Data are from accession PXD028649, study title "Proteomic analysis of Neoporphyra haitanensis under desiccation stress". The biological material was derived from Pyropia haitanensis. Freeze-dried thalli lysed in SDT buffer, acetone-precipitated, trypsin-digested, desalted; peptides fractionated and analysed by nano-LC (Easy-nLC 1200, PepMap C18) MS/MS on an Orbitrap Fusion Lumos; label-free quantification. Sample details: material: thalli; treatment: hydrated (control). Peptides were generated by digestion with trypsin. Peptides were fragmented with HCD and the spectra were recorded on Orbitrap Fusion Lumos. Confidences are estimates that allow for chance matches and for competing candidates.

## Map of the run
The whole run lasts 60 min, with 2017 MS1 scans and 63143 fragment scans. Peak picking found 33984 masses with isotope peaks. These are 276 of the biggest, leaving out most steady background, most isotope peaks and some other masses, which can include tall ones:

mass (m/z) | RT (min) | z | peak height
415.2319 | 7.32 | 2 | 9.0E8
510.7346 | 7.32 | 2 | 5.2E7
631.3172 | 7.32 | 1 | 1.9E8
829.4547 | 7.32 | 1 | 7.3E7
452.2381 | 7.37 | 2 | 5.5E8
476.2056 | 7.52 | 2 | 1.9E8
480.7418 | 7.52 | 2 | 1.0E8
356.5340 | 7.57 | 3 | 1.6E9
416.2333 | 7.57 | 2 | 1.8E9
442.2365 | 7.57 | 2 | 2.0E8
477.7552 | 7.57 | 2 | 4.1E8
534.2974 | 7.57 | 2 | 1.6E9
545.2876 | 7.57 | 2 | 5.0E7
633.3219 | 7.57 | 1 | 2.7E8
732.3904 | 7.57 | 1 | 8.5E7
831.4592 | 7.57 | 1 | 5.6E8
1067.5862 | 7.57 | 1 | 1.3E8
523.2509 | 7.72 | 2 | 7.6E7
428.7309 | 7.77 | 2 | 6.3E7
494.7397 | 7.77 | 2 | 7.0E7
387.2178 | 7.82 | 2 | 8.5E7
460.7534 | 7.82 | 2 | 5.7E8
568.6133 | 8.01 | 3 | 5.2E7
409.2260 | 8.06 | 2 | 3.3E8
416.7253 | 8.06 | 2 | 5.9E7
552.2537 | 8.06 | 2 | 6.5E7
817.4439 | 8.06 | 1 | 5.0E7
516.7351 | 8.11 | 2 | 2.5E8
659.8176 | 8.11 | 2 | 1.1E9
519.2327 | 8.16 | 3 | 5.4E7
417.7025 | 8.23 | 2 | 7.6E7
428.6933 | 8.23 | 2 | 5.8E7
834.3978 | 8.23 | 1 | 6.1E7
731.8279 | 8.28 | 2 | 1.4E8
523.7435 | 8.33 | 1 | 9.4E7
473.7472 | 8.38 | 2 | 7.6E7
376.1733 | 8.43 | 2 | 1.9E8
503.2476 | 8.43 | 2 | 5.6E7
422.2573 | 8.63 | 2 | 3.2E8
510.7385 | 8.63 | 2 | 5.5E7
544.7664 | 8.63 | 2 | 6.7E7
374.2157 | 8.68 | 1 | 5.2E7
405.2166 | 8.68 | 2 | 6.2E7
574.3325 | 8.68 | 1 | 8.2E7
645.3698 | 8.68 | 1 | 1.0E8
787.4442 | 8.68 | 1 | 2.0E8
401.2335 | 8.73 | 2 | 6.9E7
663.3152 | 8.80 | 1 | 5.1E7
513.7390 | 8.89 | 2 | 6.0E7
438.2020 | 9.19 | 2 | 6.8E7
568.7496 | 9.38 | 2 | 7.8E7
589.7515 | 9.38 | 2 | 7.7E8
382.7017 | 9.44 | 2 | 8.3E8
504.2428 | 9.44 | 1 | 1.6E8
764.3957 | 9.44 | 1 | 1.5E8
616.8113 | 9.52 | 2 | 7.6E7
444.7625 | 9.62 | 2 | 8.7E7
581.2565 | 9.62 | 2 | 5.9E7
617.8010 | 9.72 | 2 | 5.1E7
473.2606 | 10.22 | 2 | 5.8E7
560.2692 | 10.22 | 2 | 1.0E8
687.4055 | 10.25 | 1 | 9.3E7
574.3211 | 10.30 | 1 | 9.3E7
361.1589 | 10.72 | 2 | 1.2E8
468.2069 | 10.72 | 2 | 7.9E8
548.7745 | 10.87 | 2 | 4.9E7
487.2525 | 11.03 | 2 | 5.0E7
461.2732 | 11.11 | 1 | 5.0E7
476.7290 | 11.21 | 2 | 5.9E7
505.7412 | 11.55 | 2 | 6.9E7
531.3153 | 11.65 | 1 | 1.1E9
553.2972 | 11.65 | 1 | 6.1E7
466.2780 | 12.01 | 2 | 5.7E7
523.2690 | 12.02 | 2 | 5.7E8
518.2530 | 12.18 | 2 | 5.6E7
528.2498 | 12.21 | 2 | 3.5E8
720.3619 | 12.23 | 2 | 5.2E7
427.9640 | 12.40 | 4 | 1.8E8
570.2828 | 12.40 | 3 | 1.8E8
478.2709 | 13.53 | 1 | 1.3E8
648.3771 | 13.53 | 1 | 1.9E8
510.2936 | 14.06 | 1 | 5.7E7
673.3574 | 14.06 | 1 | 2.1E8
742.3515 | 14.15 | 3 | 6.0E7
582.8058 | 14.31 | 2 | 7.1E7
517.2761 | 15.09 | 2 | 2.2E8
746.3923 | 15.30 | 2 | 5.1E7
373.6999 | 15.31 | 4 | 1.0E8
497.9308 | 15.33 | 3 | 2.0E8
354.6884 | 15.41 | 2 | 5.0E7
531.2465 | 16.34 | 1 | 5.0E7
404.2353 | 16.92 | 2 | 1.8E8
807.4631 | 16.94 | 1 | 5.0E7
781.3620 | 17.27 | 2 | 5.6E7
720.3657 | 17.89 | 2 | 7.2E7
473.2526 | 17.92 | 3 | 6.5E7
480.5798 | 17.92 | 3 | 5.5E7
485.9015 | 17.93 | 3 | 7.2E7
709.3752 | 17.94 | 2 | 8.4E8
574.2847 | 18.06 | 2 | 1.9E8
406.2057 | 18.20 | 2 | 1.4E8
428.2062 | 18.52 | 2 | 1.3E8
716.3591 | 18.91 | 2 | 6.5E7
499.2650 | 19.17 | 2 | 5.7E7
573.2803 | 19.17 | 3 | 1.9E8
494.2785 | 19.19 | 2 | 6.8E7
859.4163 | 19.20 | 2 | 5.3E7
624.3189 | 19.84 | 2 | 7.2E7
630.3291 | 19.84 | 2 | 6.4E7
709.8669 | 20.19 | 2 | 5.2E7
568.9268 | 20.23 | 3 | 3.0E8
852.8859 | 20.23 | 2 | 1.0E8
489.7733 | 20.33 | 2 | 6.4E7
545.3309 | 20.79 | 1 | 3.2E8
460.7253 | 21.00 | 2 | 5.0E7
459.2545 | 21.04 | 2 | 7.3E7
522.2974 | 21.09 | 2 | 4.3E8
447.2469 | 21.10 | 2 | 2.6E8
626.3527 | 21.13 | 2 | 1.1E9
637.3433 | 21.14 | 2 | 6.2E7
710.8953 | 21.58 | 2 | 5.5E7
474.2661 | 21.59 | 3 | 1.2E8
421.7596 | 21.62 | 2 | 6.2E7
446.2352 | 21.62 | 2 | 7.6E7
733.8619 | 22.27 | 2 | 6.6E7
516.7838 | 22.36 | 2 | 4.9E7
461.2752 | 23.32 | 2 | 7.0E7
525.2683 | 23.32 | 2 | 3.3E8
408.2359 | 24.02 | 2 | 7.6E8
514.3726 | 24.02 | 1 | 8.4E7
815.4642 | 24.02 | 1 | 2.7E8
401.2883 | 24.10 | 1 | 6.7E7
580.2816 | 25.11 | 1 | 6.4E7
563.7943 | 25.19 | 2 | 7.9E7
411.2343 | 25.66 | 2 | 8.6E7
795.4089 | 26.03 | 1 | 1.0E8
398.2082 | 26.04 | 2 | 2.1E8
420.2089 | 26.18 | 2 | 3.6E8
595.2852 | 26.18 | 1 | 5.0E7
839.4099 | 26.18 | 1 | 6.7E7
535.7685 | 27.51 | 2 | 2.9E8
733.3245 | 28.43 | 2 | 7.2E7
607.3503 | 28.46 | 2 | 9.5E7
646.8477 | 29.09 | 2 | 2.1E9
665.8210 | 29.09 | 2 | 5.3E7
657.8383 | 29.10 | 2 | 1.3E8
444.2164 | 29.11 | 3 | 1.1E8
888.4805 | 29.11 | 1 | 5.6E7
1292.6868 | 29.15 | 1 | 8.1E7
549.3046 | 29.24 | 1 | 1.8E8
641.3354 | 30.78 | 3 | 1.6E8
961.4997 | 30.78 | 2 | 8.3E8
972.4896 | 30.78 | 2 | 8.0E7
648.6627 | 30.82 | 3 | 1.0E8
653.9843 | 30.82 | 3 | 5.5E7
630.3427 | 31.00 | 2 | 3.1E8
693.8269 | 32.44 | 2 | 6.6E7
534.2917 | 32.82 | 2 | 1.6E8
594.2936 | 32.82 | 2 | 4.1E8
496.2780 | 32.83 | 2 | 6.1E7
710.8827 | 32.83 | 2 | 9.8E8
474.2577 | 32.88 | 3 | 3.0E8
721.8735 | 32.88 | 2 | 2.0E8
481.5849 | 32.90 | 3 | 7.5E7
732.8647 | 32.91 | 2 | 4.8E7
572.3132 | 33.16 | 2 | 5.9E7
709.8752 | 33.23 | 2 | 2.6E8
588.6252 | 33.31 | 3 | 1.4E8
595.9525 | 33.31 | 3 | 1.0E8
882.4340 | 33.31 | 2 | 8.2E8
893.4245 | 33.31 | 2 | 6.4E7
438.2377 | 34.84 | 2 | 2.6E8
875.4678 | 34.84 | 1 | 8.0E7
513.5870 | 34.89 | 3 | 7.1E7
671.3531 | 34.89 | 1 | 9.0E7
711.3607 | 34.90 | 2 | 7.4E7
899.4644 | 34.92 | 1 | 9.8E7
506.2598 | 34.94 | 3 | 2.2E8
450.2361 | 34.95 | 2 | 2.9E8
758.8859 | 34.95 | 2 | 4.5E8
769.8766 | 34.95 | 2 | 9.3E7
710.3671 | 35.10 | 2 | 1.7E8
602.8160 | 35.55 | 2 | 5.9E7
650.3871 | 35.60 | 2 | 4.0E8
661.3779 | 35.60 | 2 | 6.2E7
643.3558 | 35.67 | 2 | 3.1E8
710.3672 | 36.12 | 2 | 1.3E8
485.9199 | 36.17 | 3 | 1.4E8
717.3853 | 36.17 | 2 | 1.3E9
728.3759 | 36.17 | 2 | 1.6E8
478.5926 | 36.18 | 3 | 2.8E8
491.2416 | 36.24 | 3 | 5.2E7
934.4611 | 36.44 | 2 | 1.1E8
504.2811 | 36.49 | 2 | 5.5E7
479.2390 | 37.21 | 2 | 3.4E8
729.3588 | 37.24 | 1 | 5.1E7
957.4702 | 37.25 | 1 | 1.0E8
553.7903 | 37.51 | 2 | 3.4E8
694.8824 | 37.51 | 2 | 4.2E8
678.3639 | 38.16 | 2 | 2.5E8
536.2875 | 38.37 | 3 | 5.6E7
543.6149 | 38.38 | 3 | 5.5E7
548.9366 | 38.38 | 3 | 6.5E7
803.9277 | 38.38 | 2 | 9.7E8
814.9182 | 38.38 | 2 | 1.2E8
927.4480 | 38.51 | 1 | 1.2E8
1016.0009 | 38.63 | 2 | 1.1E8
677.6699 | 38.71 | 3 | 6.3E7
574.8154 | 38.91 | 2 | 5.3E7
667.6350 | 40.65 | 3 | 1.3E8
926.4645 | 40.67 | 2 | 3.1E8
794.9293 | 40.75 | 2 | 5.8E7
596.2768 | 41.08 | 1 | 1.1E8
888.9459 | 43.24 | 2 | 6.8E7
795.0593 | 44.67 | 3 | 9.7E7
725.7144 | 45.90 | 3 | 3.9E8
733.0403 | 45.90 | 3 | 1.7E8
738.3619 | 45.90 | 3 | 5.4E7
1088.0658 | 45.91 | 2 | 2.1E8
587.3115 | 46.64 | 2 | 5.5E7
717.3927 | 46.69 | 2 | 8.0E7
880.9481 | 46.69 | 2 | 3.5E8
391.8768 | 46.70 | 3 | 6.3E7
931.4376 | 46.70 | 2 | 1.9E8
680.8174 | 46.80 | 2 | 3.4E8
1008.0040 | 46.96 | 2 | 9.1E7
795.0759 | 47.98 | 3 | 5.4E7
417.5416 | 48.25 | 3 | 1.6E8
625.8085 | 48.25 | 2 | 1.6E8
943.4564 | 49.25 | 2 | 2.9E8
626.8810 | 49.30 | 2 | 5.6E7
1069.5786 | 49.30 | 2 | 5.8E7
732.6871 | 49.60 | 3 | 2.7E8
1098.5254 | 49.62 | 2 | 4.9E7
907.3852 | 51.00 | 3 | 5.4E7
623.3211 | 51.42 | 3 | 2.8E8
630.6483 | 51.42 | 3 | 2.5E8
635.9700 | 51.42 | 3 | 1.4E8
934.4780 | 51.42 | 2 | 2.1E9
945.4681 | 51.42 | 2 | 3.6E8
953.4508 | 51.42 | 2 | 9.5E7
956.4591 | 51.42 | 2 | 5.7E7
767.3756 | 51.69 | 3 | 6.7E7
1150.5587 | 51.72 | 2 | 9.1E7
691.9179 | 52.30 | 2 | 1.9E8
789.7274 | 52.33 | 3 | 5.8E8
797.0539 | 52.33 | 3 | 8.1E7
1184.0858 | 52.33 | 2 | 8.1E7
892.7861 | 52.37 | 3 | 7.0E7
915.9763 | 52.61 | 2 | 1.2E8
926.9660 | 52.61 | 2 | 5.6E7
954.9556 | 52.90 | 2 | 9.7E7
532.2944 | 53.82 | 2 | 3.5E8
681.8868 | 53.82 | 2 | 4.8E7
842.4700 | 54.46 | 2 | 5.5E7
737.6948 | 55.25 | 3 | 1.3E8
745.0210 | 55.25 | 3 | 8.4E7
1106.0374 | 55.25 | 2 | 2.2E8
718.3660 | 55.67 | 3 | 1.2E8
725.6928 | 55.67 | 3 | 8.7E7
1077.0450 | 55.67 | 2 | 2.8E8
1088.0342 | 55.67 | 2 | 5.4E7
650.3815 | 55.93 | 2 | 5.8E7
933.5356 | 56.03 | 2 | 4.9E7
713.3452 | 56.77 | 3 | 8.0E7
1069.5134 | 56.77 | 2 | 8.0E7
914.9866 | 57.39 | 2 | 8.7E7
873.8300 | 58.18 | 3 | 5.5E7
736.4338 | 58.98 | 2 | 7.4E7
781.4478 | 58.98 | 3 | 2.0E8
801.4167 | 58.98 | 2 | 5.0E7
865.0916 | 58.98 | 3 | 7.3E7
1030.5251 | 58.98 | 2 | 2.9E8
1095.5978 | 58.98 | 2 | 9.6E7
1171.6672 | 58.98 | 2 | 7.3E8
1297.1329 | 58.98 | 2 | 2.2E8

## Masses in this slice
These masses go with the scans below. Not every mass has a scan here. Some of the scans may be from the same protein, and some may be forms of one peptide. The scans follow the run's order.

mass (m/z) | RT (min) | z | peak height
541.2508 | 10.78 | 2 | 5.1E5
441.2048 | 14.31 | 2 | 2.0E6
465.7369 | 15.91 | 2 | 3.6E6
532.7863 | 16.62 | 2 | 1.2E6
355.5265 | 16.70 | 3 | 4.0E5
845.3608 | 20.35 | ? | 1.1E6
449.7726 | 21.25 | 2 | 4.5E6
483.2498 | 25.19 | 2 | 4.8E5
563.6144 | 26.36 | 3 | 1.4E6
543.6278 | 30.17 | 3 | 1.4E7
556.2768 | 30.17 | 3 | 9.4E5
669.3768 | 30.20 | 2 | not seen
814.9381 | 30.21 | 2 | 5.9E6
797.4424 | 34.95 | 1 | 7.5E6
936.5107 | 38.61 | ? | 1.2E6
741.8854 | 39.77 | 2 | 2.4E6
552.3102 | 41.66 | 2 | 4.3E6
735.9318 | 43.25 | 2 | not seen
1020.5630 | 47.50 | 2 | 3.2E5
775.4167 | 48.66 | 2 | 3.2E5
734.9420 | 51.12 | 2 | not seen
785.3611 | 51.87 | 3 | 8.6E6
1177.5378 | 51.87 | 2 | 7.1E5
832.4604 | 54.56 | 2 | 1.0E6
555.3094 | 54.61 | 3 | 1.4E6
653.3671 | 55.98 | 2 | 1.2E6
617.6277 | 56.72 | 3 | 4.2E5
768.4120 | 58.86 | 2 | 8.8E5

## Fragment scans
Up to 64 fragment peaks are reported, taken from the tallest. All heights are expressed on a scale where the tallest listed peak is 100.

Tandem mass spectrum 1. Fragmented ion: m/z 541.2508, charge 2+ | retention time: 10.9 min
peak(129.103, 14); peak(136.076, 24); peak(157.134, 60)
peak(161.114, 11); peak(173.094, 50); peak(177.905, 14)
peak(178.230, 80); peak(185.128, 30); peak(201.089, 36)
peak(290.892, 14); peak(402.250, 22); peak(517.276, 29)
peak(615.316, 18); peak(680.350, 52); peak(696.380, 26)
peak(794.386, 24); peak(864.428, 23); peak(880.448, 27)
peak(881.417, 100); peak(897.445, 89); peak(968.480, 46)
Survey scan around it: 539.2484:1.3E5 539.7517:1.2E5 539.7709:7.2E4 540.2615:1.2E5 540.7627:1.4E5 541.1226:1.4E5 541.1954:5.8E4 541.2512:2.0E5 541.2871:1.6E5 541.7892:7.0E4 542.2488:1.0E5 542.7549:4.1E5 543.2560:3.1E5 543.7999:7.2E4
Peak identities:
402.250 → y3
517.276 → y4
794.386 → y6
881.417 → y7
201.089 → b2
173.094 → a2
136.076 → immonium Y
Matches:
1. AESNYDLNR, high, 90%

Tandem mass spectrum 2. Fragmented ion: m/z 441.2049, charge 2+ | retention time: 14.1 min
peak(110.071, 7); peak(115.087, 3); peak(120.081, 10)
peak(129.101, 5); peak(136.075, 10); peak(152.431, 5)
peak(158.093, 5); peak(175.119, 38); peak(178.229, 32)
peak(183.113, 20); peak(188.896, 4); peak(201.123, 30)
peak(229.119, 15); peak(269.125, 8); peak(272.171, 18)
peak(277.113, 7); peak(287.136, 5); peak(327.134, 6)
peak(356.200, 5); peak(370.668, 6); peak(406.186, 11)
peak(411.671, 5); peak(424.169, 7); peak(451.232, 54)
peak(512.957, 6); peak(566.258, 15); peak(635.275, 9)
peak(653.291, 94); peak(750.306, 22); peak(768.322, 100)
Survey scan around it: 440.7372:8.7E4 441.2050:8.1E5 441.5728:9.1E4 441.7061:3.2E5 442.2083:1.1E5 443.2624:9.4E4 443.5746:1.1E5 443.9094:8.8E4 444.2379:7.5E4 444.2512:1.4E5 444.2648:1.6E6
Peak identities:
175.119 → y1
451.232 → y3
566.258 → y4
653.291 → y5
768.322 → y6
229.119 → b2
158.093 → y1-NH3
287.136 → y2-NH3
635.275 → y5-H2O
750.306 → y6-H2O
201.123 → a2
120.081 → immonium F
Matches:
1. LDSDFER, very high, 99%

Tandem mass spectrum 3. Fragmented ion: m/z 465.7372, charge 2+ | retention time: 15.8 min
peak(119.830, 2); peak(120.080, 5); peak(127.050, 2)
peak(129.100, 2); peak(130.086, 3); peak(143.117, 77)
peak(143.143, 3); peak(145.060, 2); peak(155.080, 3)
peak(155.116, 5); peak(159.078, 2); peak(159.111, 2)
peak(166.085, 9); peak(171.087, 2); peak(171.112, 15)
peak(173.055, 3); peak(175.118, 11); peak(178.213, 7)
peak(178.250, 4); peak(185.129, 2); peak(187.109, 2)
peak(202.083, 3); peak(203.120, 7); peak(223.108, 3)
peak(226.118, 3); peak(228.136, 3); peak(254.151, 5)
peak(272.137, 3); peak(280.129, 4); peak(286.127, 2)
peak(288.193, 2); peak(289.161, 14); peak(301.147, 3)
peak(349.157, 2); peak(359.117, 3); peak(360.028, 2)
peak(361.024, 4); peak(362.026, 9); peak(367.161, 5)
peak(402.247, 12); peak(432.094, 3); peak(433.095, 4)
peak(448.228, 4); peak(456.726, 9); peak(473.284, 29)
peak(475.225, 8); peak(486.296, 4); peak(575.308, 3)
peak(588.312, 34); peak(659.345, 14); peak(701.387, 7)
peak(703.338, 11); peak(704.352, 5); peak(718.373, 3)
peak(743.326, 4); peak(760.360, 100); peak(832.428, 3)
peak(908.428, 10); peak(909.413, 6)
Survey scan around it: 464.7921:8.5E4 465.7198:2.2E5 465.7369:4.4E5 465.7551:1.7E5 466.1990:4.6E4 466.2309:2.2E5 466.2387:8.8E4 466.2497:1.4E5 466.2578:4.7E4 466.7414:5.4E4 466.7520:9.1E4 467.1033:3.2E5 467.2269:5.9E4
Peak identities:
175.118 → y1
289.161 → y2
402.247 → y3
473.284 → y4
588.312 → y5
703.338 → y6
760.360 → y7
171.112 → b2
228.136 → b3
272.137 → y2-NH3
143.117 → a2
456.726 → p-H2O++
145.060 → int(GD-CO)
173.055 → int(GD)
185.129 → int(AL)
359.117 → int(GDDA)
Matches:
1. GLGDDALNR, very high, 99%

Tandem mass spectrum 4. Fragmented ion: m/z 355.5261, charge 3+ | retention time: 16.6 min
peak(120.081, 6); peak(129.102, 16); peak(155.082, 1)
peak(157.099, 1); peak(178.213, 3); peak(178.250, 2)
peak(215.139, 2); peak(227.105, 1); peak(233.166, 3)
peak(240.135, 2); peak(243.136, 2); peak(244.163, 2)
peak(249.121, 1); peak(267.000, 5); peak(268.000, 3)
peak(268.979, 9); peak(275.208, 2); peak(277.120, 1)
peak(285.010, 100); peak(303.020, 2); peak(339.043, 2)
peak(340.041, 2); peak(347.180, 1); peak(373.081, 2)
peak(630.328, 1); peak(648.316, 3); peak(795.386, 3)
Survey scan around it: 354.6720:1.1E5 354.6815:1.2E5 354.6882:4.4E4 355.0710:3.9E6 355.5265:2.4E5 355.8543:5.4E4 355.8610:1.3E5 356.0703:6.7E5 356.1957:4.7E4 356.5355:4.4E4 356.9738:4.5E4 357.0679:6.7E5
Peak identities:
275.208 → y2
648.316 → y5
795.386 → y6
157.099 → b2
129.102 → a2
120.081 → immonium F
Matches:
1. GVLFEDEKK, very high, 98%

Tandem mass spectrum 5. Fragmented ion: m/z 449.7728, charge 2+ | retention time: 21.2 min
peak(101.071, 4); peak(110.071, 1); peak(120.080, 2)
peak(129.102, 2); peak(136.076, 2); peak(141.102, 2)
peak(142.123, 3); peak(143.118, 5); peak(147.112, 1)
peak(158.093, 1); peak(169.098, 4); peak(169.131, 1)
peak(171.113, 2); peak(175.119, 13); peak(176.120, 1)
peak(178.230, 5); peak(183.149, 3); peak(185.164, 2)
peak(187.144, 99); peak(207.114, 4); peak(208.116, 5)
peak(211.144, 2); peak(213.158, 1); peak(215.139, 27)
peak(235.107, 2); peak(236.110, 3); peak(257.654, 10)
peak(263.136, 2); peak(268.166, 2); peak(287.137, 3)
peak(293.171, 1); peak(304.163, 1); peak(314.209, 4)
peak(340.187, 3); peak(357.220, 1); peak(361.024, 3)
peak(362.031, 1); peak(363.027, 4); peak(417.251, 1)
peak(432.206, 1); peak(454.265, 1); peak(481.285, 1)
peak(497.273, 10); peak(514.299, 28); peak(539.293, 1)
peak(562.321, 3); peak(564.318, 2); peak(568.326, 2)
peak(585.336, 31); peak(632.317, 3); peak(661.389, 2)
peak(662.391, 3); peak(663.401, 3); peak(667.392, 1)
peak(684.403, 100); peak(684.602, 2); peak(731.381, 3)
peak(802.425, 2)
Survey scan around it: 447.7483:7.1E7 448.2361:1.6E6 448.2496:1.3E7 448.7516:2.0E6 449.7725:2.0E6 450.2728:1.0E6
Peak identities:
175.119 → y1
304.163 → y2
417.251 → y3
514.299 → y4
257.654 → y4++
585.336 → y5
293.171 → y5++
684.403 → y6
215.139 → b2
314.209 → b3
158.093 → y1-NH3
287.137 → y2-NH3
497.273 → y4-NH3
187.144 → a2
141.102 → int(AP-CO)
143.118 → int(VA-CO)
169.098 → int(AP)
171.113 → int(VA)
183.149 → int(PI-CO)
211.144 → int(PI)
268.166 → int(VAP)
340.187 → int(PIE)
Matches:
1. TIVAPIER, very high, 99%

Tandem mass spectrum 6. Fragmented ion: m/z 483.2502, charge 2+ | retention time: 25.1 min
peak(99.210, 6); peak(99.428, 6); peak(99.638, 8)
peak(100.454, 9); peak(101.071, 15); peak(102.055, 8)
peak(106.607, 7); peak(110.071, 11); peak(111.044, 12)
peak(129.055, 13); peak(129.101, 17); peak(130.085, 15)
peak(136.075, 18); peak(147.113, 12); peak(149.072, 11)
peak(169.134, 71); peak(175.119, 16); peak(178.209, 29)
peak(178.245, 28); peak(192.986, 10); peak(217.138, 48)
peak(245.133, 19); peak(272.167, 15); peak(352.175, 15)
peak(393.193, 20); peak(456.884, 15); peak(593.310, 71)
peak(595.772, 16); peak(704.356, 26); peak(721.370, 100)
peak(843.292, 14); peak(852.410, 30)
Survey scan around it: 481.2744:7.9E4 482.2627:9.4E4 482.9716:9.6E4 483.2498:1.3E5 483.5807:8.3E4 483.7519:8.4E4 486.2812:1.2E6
Peak identities:
175.119 → y1
393.193 → y3
593.310 → y5
721.370 → y6
852.410 → y7
245.133 → b2
704.356 → b6
217.138 → a2
101.071 → immonium Q
Matches:
1. LMQSLMSR, very high, 99%

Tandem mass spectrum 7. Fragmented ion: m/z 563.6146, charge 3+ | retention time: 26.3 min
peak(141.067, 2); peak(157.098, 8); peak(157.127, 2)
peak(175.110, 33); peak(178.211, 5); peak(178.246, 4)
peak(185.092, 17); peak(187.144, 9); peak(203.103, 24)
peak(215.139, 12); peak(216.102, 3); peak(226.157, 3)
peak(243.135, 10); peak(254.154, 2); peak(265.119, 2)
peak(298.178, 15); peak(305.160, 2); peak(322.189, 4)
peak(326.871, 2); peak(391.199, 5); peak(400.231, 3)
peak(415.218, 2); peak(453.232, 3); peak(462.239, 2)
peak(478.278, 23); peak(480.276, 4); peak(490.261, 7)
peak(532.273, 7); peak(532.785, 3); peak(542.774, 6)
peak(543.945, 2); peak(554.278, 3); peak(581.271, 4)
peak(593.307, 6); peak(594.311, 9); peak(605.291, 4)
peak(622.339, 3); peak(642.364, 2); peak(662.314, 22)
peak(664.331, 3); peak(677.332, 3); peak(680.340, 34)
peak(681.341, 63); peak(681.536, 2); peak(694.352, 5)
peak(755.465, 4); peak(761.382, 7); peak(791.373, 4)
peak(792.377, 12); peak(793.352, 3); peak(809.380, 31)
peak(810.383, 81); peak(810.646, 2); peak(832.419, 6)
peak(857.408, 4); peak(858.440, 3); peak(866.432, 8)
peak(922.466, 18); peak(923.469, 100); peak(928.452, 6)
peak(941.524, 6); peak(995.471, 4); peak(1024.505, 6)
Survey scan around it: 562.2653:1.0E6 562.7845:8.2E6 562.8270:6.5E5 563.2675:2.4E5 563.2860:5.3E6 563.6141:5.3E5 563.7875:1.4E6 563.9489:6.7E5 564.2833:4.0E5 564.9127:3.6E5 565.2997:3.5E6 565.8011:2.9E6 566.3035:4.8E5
Peak identities: no assignments
Matches: no reliable match

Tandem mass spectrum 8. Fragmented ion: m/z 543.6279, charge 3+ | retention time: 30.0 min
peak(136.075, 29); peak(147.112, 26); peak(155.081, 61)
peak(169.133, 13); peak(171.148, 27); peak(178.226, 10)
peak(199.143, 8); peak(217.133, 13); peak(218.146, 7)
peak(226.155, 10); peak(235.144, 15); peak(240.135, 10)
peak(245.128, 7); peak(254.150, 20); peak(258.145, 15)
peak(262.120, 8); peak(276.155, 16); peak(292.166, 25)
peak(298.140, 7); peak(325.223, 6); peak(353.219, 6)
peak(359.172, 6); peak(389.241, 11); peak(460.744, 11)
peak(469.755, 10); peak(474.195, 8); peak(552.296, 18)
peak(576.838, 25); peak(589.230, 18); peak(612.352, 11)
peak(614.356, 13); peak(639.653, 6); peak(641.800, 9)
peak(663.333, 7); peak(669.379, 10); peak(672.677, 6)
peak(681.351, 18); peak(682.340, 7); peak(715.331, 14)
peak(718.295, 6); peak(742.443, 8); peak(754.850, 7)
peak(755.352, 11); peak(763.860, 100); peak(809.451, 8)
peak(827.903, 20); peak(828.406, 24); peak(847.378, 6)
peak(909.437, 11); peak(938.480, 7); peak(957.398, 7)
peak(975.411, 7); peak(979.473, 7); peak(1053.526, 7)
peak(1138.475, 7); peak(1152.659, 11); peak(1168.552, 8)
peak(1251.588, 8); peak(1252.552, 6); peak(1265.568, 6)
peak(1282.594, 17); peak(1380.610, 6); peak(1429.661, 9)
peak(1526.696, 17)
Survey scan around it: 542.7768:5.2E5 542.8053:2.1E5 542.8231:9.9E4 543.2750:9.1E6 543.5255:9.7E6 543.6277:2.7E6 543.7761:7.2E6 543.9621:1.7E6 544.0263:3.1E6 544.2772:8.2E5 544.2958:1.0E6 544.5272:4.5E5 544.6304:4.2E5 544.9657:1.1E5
Peak identities:
147.112 → y1
218.146 → y2
614.356 → y6
742.443 → y7
1152.659 → y11
576.838 → y11++
612.352 → y12++
669.379 → y13++
Matches:
1. SGFNAPEAIKPADIAK, high, 90%

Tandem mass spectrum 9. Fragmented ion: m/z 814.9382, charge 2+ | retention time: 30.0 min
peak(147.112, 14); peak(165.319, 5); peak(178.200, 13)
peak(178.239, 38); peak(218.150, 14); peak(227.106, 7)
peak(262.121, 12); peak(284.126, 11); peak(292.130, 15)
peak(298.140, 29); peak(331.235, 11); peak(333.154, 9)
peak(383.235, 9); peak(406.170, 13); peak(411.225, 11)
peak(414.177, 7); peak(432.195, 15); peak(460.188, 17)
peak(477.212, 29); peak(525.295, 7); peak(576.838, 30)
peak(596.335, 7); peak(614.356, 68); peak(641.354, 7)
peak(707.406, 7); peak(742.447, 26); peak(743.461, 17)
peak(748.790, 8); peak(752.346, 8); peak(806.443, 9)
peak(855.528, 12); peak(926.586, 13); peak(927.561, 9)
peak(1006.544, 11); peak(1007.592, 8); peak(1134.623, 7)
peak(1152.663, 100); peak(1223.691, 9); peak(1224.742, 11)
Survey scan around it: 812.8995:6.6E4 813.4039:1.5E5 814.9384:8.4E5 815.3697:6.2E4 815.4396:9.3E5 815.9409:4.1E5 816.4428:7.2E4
The same neutral mass as scan 8, at another charge and at about the same time. The peaks in common include scan 8's y1, y2, y6, y7, y11 and y11++.
Peak identities:
147.112 → y1
218.150 → y2
331.235 → y3
614.356 → y6
742.447 → y7
855.528 → y8
1152.663 → y11
576.838 → y11++
1223.691 → y12
292.130 → b3
406.170 → b4
477.212 → b5
596.335 → y6-H2O
460.188 → b5-NH3
262.121 → int(FN)
284.126 → int(PAD)
298.140 → int(APE)
333.154 → int(FNA)
411.225 → int(PEAI)
Matches:
1. SGFNAPEAIKPADIAK, very high, 99%

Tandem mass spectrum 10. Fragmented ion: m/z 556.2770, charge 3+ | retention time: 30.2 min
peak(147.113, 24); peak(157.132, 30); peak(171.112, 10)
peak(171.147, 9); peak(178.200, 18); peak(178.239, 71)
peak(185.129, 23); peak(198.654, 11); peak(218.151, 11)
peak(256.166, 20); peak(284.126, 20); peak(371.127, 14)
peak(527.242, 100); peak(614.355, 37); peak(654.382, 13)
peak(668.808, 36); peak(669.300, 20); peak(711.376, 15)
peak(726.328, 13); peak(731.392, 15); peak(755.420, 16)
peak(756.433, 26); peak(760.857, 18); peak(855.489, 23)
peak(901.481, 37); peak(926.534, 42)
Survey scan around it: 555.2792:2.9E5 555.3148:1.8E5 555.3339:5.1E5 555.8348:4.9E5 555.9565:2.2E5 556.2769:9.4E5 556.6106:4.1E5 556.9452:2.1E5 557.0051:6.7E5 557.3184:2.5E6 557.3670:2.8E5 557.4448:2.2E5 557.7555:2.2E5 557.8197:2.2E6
Peak identities:
147.113 → y1
218.151 → y2
614.355 → y6
527.242 → b10++
668.808 → b13++
760.857 → b15++
284.126 → int(PAD)
Matches:
1. SGFNAPEAIKPADIAK, carrying a calcium ion in place of two protons (+37.947 Da) at an undetermined site, low, 40%

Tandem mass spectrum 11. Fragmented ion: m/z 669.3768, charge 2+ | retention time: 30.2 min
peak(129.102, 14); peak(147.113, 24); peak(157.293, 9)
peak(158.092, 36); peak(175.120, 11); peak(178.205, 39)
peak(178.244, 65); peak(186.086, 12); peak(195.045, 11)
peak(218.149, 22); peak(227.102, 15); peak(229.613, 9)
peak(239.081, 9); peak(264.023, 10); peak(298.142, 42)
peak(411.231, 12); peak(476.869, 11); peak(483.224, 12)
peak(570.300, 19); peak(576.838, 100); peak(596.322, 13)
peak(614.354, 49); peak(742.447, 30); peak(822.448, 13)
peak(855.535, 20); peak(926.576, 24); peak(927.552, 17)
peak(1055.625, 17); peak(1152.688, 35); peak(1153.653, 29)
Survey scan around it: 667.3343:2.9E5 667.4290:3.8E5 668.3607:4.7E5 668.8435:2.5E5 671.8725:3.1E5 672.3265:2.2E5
Compared with scan 9, this peptide measures about 291.12 Da lighter. The peaks in common include that scan's y1, y2, y6, y7, y8 and y11++. Shifted by that mass: scan 9's b5 to 186.086 (b2 here).
Peak identities:
147.113 → y1
218.149 → y2
614.354 → y6
742.447 → y7
855.535 → y8
926.576 → y9
1055.625 → y10
576.838 → y11++
186.086 → b2
483.224 → b5
411.231 → b8++
596.322 → b12++
129.102 → y1-H2O
158.092 → a2
227.102 → int(PE)
298.142 → int(APE)
Matches:
1. NAPEAIKPADIAK, very high, 99%

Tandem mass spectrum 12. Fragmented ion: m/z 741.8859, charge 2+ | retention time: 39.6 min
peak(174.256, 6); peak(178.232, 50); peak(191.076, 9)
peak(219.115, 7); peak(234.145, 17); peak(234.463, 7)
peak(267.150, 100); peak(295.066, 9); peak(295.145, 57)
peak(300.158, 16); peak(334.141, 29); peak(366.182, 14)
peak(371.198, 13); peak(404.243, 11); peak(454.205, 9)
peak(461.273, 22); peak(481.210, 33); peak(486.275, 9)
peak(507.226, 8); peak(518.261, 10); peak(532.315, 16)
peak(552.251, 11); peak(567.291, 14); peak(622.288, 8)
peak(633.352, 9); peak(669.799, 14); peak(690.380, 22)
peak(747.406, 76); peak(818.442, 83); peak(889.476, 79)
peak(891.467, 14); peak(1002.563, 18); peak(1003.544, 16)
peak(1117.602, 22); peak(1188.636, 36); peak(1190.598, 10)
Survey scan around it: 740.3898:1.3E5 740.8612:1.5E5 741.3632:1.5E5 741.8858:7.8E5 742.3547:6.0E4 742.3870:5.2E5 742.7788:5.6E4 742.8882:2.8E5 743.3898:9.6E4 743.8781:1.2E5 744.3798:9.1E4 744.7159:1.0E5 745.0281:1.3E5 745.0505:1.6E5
Peak identities:
234.145 → y2
461.273 → y5
532.315 → y6
633.352 → y7
690.380 → y8
747.406 → y9
818.442 → y10
889.476 → y11
1002.563 → y12
1117.602 → y13
1188.636 → y14
295.145 → b2
366.182 → b3
481.210 → b4
267.150 → a2
219.115 → int(FA)
300.158 → int(ADL)
334.141 → int(FAD)
Matches:
1. FFADLAAGGTAGGISK, very high, 99%

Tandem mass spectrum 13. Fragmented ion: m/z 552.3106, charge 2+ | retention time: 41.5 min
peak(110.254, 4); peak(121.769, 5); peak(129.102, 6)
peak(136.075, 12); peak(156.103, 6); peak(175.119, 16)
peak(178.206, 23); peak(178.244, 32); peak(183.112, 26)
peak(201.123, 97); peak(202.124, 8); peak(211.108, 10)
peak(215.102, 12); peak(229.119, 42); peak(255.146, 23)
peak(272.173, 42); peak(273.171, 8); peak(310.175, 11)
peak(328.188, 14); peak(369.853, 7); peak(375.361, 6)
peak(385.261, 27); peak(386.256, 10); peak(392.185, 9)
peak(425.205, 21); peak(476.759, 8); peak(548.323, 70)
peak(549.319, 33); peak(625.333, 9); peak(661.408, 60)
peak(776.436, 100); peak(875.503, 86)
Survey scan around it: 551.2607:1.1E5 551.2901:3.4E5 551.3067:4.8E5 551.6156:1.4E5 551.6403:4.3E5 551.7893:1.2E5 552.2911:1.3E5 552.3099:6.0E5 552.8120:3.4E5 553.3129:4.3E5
Peak identities:
175.119 → y1
272.173 → y2
385.261 → y3
548.323 → y4
661.408 → y5
776.436 → y6
875.503 → y7
229.119 → b2
328.188 → b3
255.146 → y2-NH3
211.108 → b2-H2O
310.175 → b3-H2O
425.205 → b4-H2O
201.123 → a2
215.102 → int(VD)
392.185 → int(DLY)
136.075 → immonium Y
Matches:
1. EVVDLYIPR, very high, 99%

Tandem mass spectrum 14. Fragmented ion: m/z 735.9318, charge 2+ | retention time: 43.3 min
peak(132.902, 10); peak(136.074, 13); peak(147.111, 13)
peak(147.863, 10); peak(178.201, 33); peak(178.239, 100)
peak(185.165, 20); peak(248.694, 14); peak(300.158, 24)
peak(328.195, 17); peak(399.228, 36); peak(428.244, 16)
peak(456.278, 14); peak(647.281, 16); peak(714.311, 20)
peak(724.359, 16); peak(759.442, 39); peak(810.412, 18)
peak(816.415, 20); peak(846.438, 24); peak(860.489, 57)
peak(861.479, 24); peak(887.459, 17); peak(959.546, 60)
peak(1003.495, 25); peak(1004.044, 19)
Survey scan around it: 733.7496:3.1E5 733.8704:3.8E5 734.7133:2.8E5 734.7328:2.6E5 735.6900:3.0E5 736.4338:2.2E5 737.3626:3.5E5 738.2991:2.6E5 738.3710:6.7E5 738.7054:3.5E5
Peak identities:
147.111 → y1
759.442 → y9
860.489 → y10
959.546 → y11
399.228 → b4
185.165 → a2
300.158 → int(DAL)
Matches:
1. IVDALVTGGVLTAGGK, high, 90%

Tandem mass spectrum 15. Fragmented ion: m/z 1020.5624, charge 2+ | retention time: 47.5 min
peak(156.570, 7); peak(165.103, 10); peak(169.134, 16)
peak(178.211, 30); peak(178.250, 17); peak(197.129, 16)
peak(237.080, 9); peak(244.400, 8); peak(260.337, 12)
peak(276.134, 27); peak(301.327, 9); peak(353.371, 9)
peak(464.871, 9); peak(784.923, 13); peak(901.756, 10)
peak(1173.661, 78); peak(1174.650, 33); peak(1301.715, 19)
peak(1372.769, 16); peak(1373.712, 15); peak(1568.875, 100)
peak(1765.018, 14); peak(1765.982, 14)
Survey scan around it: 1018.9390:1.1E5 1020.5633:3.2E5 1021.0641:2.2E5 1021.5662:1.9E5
Peak identities:
1173.661 → y11
1301.715 → y12
1372.769 → y13
1568.875 → y15
784.923 → y15++
1765.018 → y17
276.134 → b2
169.134 → int(PV-CO)
197.129 → int(PV)
Matches:
1. FQPVPVAQPTATDTVSILR, high, 90%

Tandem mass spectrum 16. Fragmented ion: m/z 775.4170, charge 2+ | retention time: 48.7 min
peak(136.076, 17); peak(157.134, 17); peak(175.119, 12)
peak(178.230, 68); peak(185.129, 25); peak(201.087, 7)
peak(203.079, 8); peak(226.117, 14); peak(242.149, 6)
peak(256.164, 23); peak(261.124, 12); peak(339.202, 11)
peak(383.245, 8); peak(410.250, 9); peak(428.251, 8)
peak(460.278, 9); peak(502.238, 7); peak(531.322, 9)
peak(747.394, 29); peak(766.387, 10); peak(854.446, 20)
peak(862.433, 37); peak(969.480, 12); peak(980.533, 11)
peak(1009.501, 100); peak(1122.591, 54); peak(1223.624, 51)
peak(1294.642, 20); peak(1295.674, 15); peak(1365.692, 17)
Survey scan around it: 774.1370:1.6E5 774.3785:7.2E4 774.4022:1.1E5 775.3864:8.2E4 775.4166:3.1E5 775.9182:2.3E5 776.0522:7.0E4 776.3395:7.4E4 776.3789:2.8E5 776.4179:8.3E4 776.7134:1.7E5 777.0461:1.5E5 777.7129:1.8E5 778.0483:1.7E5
Peak identities:
175.119 → y1
531.322 → y5
747.394 → y7
862.433 → y8
1009.501 → y9
1122.591 → y10
1223.624 → y11
1294.642 → y12
1365.692 → y13
185.129 → b2
256.164 → b3
428.251 → b5
157.134 → a2
201.087 → int(EA)
Matches:
1. ALAATLFDSEASVVR, very high, 99%

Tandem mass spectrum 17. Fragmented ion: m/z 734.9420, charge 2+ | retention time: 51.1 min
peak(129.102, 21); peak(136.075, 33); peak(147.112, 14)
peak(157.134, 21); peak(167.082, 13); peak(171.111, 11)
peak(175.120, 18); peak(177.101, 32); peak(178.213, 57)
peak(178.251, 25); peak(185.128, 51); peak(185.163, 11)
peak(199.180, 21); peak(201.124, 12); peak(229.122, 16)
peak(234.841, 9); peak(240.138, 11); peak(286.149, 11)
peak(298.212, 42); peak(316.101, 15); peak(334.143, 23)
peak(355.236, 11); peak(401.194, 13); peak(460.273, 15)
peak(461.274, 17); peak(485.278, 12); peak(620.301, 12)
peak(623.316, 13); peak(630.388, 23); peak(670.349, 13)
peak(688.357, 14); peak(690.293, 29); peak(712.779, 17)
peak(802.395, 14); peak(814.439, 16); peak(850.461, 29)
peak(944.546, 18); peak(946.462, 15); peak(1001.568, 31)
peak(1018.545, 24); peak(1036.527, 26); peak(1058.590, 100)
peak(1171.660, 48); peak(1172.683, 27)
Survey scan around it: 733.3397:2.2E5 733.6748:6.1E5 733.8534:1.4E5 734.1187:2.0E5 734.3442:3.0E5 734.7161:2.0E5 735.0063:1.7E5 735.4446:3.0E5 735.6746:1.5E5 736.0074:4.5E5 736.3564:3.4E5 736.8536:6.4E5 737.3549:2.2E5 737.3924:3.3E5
Peak identities:
147.112 → y1
460.273 → y4
630.388 → y6
944.546 → y10
1001.568 → y11
1058.590 → y12
1171.660 → y13
185.128 → b2
298.212 → b3
129.102 → y1-H2O
201.124 → y2-NH3
157.134 → a2
Matches:
1. ALIIGGGSGLGLEIAK, very high, 99%

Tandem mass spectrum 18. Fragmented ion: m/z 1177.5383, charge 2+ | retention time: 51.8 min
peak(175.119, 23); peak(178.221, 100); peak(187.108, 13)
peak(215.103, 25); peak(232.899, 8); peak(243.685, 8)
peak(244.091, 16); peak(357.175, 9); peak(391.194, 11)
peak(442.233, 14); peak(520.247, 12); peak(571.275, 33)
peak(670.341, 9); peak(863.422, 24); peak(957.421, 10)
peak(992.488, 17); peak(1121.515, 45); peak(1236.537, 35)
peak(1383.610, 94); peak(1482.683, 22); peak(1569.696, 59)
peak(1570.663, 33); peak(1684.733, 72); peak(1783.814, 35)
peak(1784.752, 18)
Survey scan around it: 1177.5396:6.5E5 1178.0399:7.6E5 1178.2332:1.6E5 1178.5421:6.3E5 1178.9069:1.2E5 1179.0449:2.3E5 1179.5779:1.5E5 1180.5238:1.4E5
Peak identities:
175.119 → y1
391.194 → y3
863.422 → y7
1482.683 → y12
1569.696 → y13
1684.733 → y14
1783.814 → y15
215.103 → b2
442.233 → b4
571.275 → b5
670.341 → b6
187.108 → a2
244.091 → int(NE)
357.175 → int(LNE)
Matches:
1. N(deam)VLNEVDSIFDEDSQKETDR, high, 85%

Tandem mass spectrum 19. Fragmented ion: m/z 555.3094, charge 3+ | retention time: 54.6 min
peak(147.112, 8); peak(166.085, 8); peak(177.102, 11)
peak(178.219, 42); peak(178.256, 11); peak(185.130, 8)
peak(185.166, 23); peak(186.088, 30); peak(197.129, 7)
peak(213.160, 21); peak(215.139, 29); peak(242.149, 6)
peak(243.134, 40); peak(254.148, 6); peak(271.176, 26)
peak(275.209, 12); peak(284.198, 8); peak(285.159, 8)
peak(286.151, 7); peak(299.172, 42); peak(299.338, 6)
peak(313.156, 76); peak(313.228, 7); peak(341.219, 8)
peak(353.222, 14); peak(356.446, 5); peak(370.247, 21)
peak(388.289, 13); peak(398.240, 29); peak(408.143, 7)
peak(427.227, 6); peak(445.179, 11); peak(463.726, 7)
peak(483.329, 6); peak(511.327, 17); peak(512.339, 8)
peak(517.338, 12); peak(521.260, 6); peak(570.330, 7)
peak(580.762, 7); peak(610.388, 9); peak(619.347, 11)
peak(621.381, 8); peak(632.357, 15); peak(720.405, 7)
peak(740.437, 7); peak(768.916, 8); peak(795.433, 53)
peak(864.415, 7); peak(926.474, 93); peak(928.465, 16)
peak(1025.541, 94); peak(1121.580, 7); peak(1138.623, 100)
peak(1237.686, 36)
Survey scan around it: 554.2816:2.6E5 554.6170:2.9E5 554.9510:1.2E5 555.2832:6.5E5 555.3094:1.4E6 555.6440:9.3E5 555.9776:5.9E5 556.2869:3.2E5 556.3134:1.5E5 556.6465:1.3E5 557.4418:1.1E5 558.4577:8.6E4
Peak identities:
147.112 → y1
275.209 → y2
388.289 → y3
517.338 → y4
632.357 → y5
795.433 → y6
926.474 → y7
1025.541 → y8
1138.623 → y9
1237.686 → y10
619.347 → y10++
186.088 → b3
427.227 → b6
1121.580 → y9-NH3
621.381 → b8-H2O
185.130 → int(AL)
185.166 → int(LV-CO)
213.160 → int(LV)
215.139 → int(EL-CO)
242.149 → int(GAL)
243.134 → int(EL)
284.198 → int(ALV)
299.172 → int(GGAL)
341.219 → int(GALV)
408.143 → int(YDE)
Matches:
1. GAGGALVLVMYDELKK, very high, 99%

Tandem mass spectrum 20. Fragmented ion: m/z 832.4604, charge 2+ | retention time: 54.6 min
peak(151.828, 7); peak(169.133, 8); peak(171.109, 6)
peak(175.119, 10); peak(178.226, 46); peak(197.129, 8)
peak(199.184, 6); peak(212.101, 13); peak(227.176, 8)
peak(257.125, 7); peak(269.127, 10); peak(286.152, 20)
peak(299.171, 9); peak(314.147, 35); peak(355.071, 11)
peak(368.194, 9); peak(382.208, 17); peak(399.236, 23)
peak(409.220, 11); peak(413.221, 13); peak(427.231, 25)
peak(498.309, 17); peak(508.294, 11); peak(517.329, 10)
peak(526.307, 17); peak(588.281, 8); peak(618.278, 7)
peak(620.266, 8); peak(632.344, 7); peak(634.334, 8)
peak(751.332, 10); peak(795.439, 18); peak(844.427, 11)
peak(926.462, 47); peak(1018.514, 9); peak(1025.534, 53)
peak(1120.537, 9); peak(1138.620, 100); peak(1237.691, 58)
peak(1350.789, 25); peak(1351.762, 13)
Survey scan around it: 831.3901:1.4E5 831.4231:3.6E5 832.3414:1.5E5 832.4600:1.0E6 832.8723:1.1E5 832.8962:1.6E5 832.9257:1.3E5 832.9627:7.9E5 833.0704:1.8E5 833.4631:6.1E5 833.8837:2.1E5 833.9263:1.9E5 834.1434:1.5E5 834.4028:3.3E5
The same neutral mass as scan 19, in a different charge state and at about the same time. The peaks in common include scan 19's b6, y4, y6, y7, y8, y9 and y10.
Peak identities:
517.329 → y4
795.439 → y6
926.462 → y7
1025.534 → y8
1138.620 → y9
1237.691 → y10
1350.789 → y11
314.147 → b5
427.231 → b6
526.307 → b7
409.220 → b6-H2O
508.294 → b7-H2O
286.152 → a5
399.236 → a6
257.125 → int(AGGA)
299.171 → int(GGAL)
Matches:
1. GAGGALVLVMYDELKK, high, 90%

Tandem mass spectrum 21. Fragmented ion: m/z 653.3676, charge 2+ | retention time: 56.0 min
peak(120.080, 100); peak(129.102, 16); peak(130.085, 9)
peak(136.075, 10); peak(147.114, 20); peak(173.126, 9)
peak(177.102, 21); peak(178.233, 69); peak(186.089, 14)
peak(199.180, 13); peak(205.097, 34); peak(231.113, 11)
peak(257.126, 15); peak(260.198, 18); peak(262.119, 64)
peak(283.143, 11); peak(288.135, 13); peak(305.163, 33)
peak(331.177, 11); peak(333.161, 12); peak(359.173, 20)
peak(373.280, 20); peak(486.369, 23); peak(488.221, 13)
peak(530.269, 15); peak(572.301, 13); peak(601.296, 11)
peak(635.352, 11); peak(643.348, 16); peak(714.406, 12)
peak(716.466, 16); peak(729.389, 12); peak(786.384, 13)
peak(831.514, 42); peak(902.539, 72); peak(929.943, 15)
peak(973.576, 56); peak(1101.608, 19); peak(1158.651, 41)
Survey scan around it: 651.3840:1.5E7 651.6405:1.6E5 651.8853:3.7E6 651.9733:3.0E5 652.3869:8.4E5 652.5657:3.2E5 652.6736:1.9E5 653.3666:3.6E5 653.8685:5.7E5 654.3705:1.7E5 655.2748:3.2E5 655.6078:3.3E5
Peak identities:
147.114 → y1
260.198 → y2
373.280 → y3
486.369 → y4
716.466 → y6
831.514 → y7
902.539 → y8
973.576 → y9
1158.651 → y12
205.097 → b2
262.119 → b3
333.161 → b4
129.102 → y1-H2O
130.085 → y1-NH3
177.102 → a2
305.163 → a4
186.089 → int(GGA)
257.126 → int(GGAA)
120.080 → immonium F
Matches:
1. FGGAAADMVLLLK, very high, 99%

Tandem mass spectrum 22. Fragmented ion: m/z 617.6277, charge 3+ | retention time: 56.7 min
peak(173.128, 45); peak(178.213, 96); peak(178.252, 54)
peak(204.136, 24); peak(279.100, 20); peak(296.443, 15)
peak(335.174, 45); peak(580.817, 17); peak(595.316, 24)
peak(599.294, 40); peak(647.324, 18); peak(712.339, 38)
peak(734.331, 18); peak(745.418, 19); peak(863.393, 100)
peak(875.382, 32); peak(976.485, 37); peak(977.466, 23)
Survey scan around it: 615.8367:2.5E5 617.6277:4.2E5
Peak identities:
204.136 → y2
335.174 → y3
712.339 → y6
875.382 → y7
863.393 → b7
976.485 → b8
173.128 → a2
279.100 → int(YD)
Matches:
1. SLDRFDELYDYVMGK, high, 90%

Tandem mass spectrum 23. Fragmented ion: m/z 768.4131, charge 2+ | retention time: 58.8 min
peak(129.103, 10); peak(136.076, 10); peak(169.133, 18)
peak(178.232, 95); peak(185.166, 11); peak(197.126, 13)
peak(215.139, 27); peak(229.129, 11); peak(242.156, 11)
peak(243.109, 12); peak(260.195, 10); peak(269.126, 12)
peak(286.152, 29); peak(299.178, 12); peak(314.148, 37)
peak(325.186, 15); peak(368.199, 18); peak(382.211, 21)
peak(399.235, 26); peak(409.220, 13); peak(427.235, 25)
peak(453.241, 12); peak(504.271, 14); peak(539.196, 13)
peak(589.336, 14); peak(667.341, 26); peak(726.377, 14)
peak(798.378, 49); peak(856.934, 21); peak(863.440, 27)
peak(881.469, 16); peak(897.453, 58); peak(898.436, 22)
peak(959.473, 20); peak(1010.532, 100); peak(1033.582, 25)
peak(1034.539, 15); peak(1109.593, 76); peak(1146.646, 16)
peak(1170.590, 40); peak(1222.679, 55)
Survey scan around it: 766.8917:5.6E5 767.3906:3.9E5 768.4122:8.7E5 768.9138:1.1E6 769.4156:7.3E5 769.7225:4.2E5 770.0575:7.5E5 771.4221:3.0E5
Relative to scan 20, the neutral mass is about 128.09 Da lighter. Shared peaks include that scan's b5 and b6. Shifted by that mass: that scan's y6 to 667.341 (y5 here), y7 to 798.378 (y6 here), y8 to 897.453 (y7 here), y9 to 1010.532 (y8 here), y10 to 1109.593 (y9 here).
Peak identities:
260.195 → y2
504.271 → y4
667.341 → y5
798.378 → y6
897.453 → y7
1010.532 → y8
1109.593 → y9
1222.679 → y10
243.109 → b4
314.148 → b5
427.235 → b6
129.103 → y1-H2O
409.220 → b6-H2O
286.152 → a5
136.076 → immonium Y
Matches:
1. GAGGALVLVMYDELK, very high, 99%

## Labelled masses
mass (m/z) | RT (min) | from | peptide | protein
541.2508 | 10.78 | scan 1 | AESNYDLNR | Uncharacterized protein (A0ACC3BR67)
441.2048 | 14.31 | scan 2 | LDSDFER | Uncharacterized protein (A0ACC3BQH7)
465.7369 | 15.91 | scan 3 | GLGDDALNR | Uncharacterized protein (A0ACC3CFL7)
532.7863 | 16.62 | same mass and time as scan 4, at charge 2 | GVLFEDEKK | Uncharacterized protein (A0ACC3CG33)
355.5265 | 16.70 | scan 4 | GVLFEDEKK | Uncharacterized protein (A0ACC3CG33)
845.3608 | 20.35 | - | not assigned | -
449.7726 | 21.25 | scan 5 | TIVAPIER | Uncharacterized protein (A0ACC3CG33)
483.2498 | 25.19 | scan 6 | LMQSLMSR | Uncharacterized protein (A0ACC3C421)
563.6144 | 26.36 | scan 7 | not assigned | -
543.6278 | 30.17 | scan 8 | SGFNAPEAIKPADIAK | Uncharacterized protein (A0ACC3BQH7)
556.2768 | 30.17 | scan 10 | SGFNAPEAIKPADIAK, carrying a calcium ion in place of two protons (+37.947 Da) at an undetermined site (only a guess) | Uncharacterized protein (A0ACC3BQH7), if the peptide is right
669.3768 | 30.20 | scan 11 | NAPEAIKPADIAK | Uncharacterized protein (A0ACC3BQH7)
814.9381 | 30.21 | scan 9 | SGFNAPEAIKPADIAK | Uncharacterized protein (A0ACC3BQH7)
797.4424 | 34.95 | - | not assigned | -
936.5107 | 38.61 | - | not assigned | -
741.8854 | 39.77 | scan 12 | FFADLAAGGTAGGISK | Uncharacterized protein (A0ACC3CG33)
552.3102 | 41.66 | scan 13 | EVVDLYIPR | Uncharacterized protein (A0ACC3CFL7)
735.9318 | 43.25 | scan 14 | IVDALVTGGVLTAGGK | Uncharacterized protein (A0ACC3BIU7)
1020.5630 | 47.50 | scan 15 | FQPVPVAQPTATDTVSILR | Uncharacterized protein (A0ACC3BR67)
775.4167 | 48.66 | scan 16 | ALAATLFDSEASVVR | Uncharacterized protein (A0ACC3BR67)
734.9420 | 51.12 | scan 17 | ALIIGGGSGLGLEIAK | Uncharacterized protein (A0ACC3BIU7)
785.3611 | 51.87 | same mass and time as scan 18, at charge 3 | N(deam)VLNEVDSIFDEDSQKETDR | Uncharacterized protein (A0ACC3BQH7)
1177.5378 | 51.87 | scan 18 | N(deam)VLNEVDSIFDEDSQKETDR | Uncharacterized protein (A0ACC3BQH7)
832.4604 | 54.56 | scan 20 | GAGGALVLVMYDELKK | Uncharacterized protein (A0ACC3CG33)
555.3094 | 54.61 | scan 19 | GAGGALVLVMYDELKK | Uncharacterized protein (A0ACC3CG33)
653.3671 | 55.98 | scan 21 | FGGAAADMVLLLK | Uncharacterized protein (A0ACC3CJE0)
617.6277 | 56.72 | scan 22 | SLDRFDELYDYVMGK | Uncharacterized protein (A0ACC3CJE0)
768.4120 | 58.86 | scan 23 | GAGGALVLVMYDELK | Uncharacterized protein (A0ACC3CG33)

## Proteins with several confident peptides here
- Scans 1, 15 and 16: 3 peptides of Uncharacterized protein (I4F81_002829, A0ACC3BR67, Pyropia yezoensis). These scans cover residues 545-563, 701-709 and 834-848 of its 1099 residues.
- Scans 2, 8, 9, 11 and 18: 4 peptides of Uncharacterized protein (I4F81_002466, A0ACC3BQH7, Pyropia yezoensis). These scans cover residues 27-42, 96-115 and 154-160 of its 166 residues. Scan 10 may belong here too.
- Scans 3 and 13: 2 peptides of Uncharacterized protein (I4F81_011051, A0ACC3CFL7, Pyropia yezoensis). These scans cover residues 7-15 and 62-70 of its 86 residues.
- Scans 4, 5, 12, 19, 20 and 23: 5 peptides of Uncharacterized protein (I4F81_011311, A0ACC3CG33, Pyropia yezoensis). These scans cover residues 75-98, 267-275 and 347-362 of its 368 residues.
- Scans 14 and 17: 2 peptides of Uncharacterized protein (I4F81_000489, A0ACC3BIU7, Pyropia yezoensis). These scans cover residues 14-29 and 121-136 of its 266 residues.
- Scans 21 and 22: 2 peptides of Uncharacterized protein (I4F81_012807, A0ACC3CJE0, Pyropia yezoensis). These scans cover residues 167-179 and 188-202 of its 212 residues.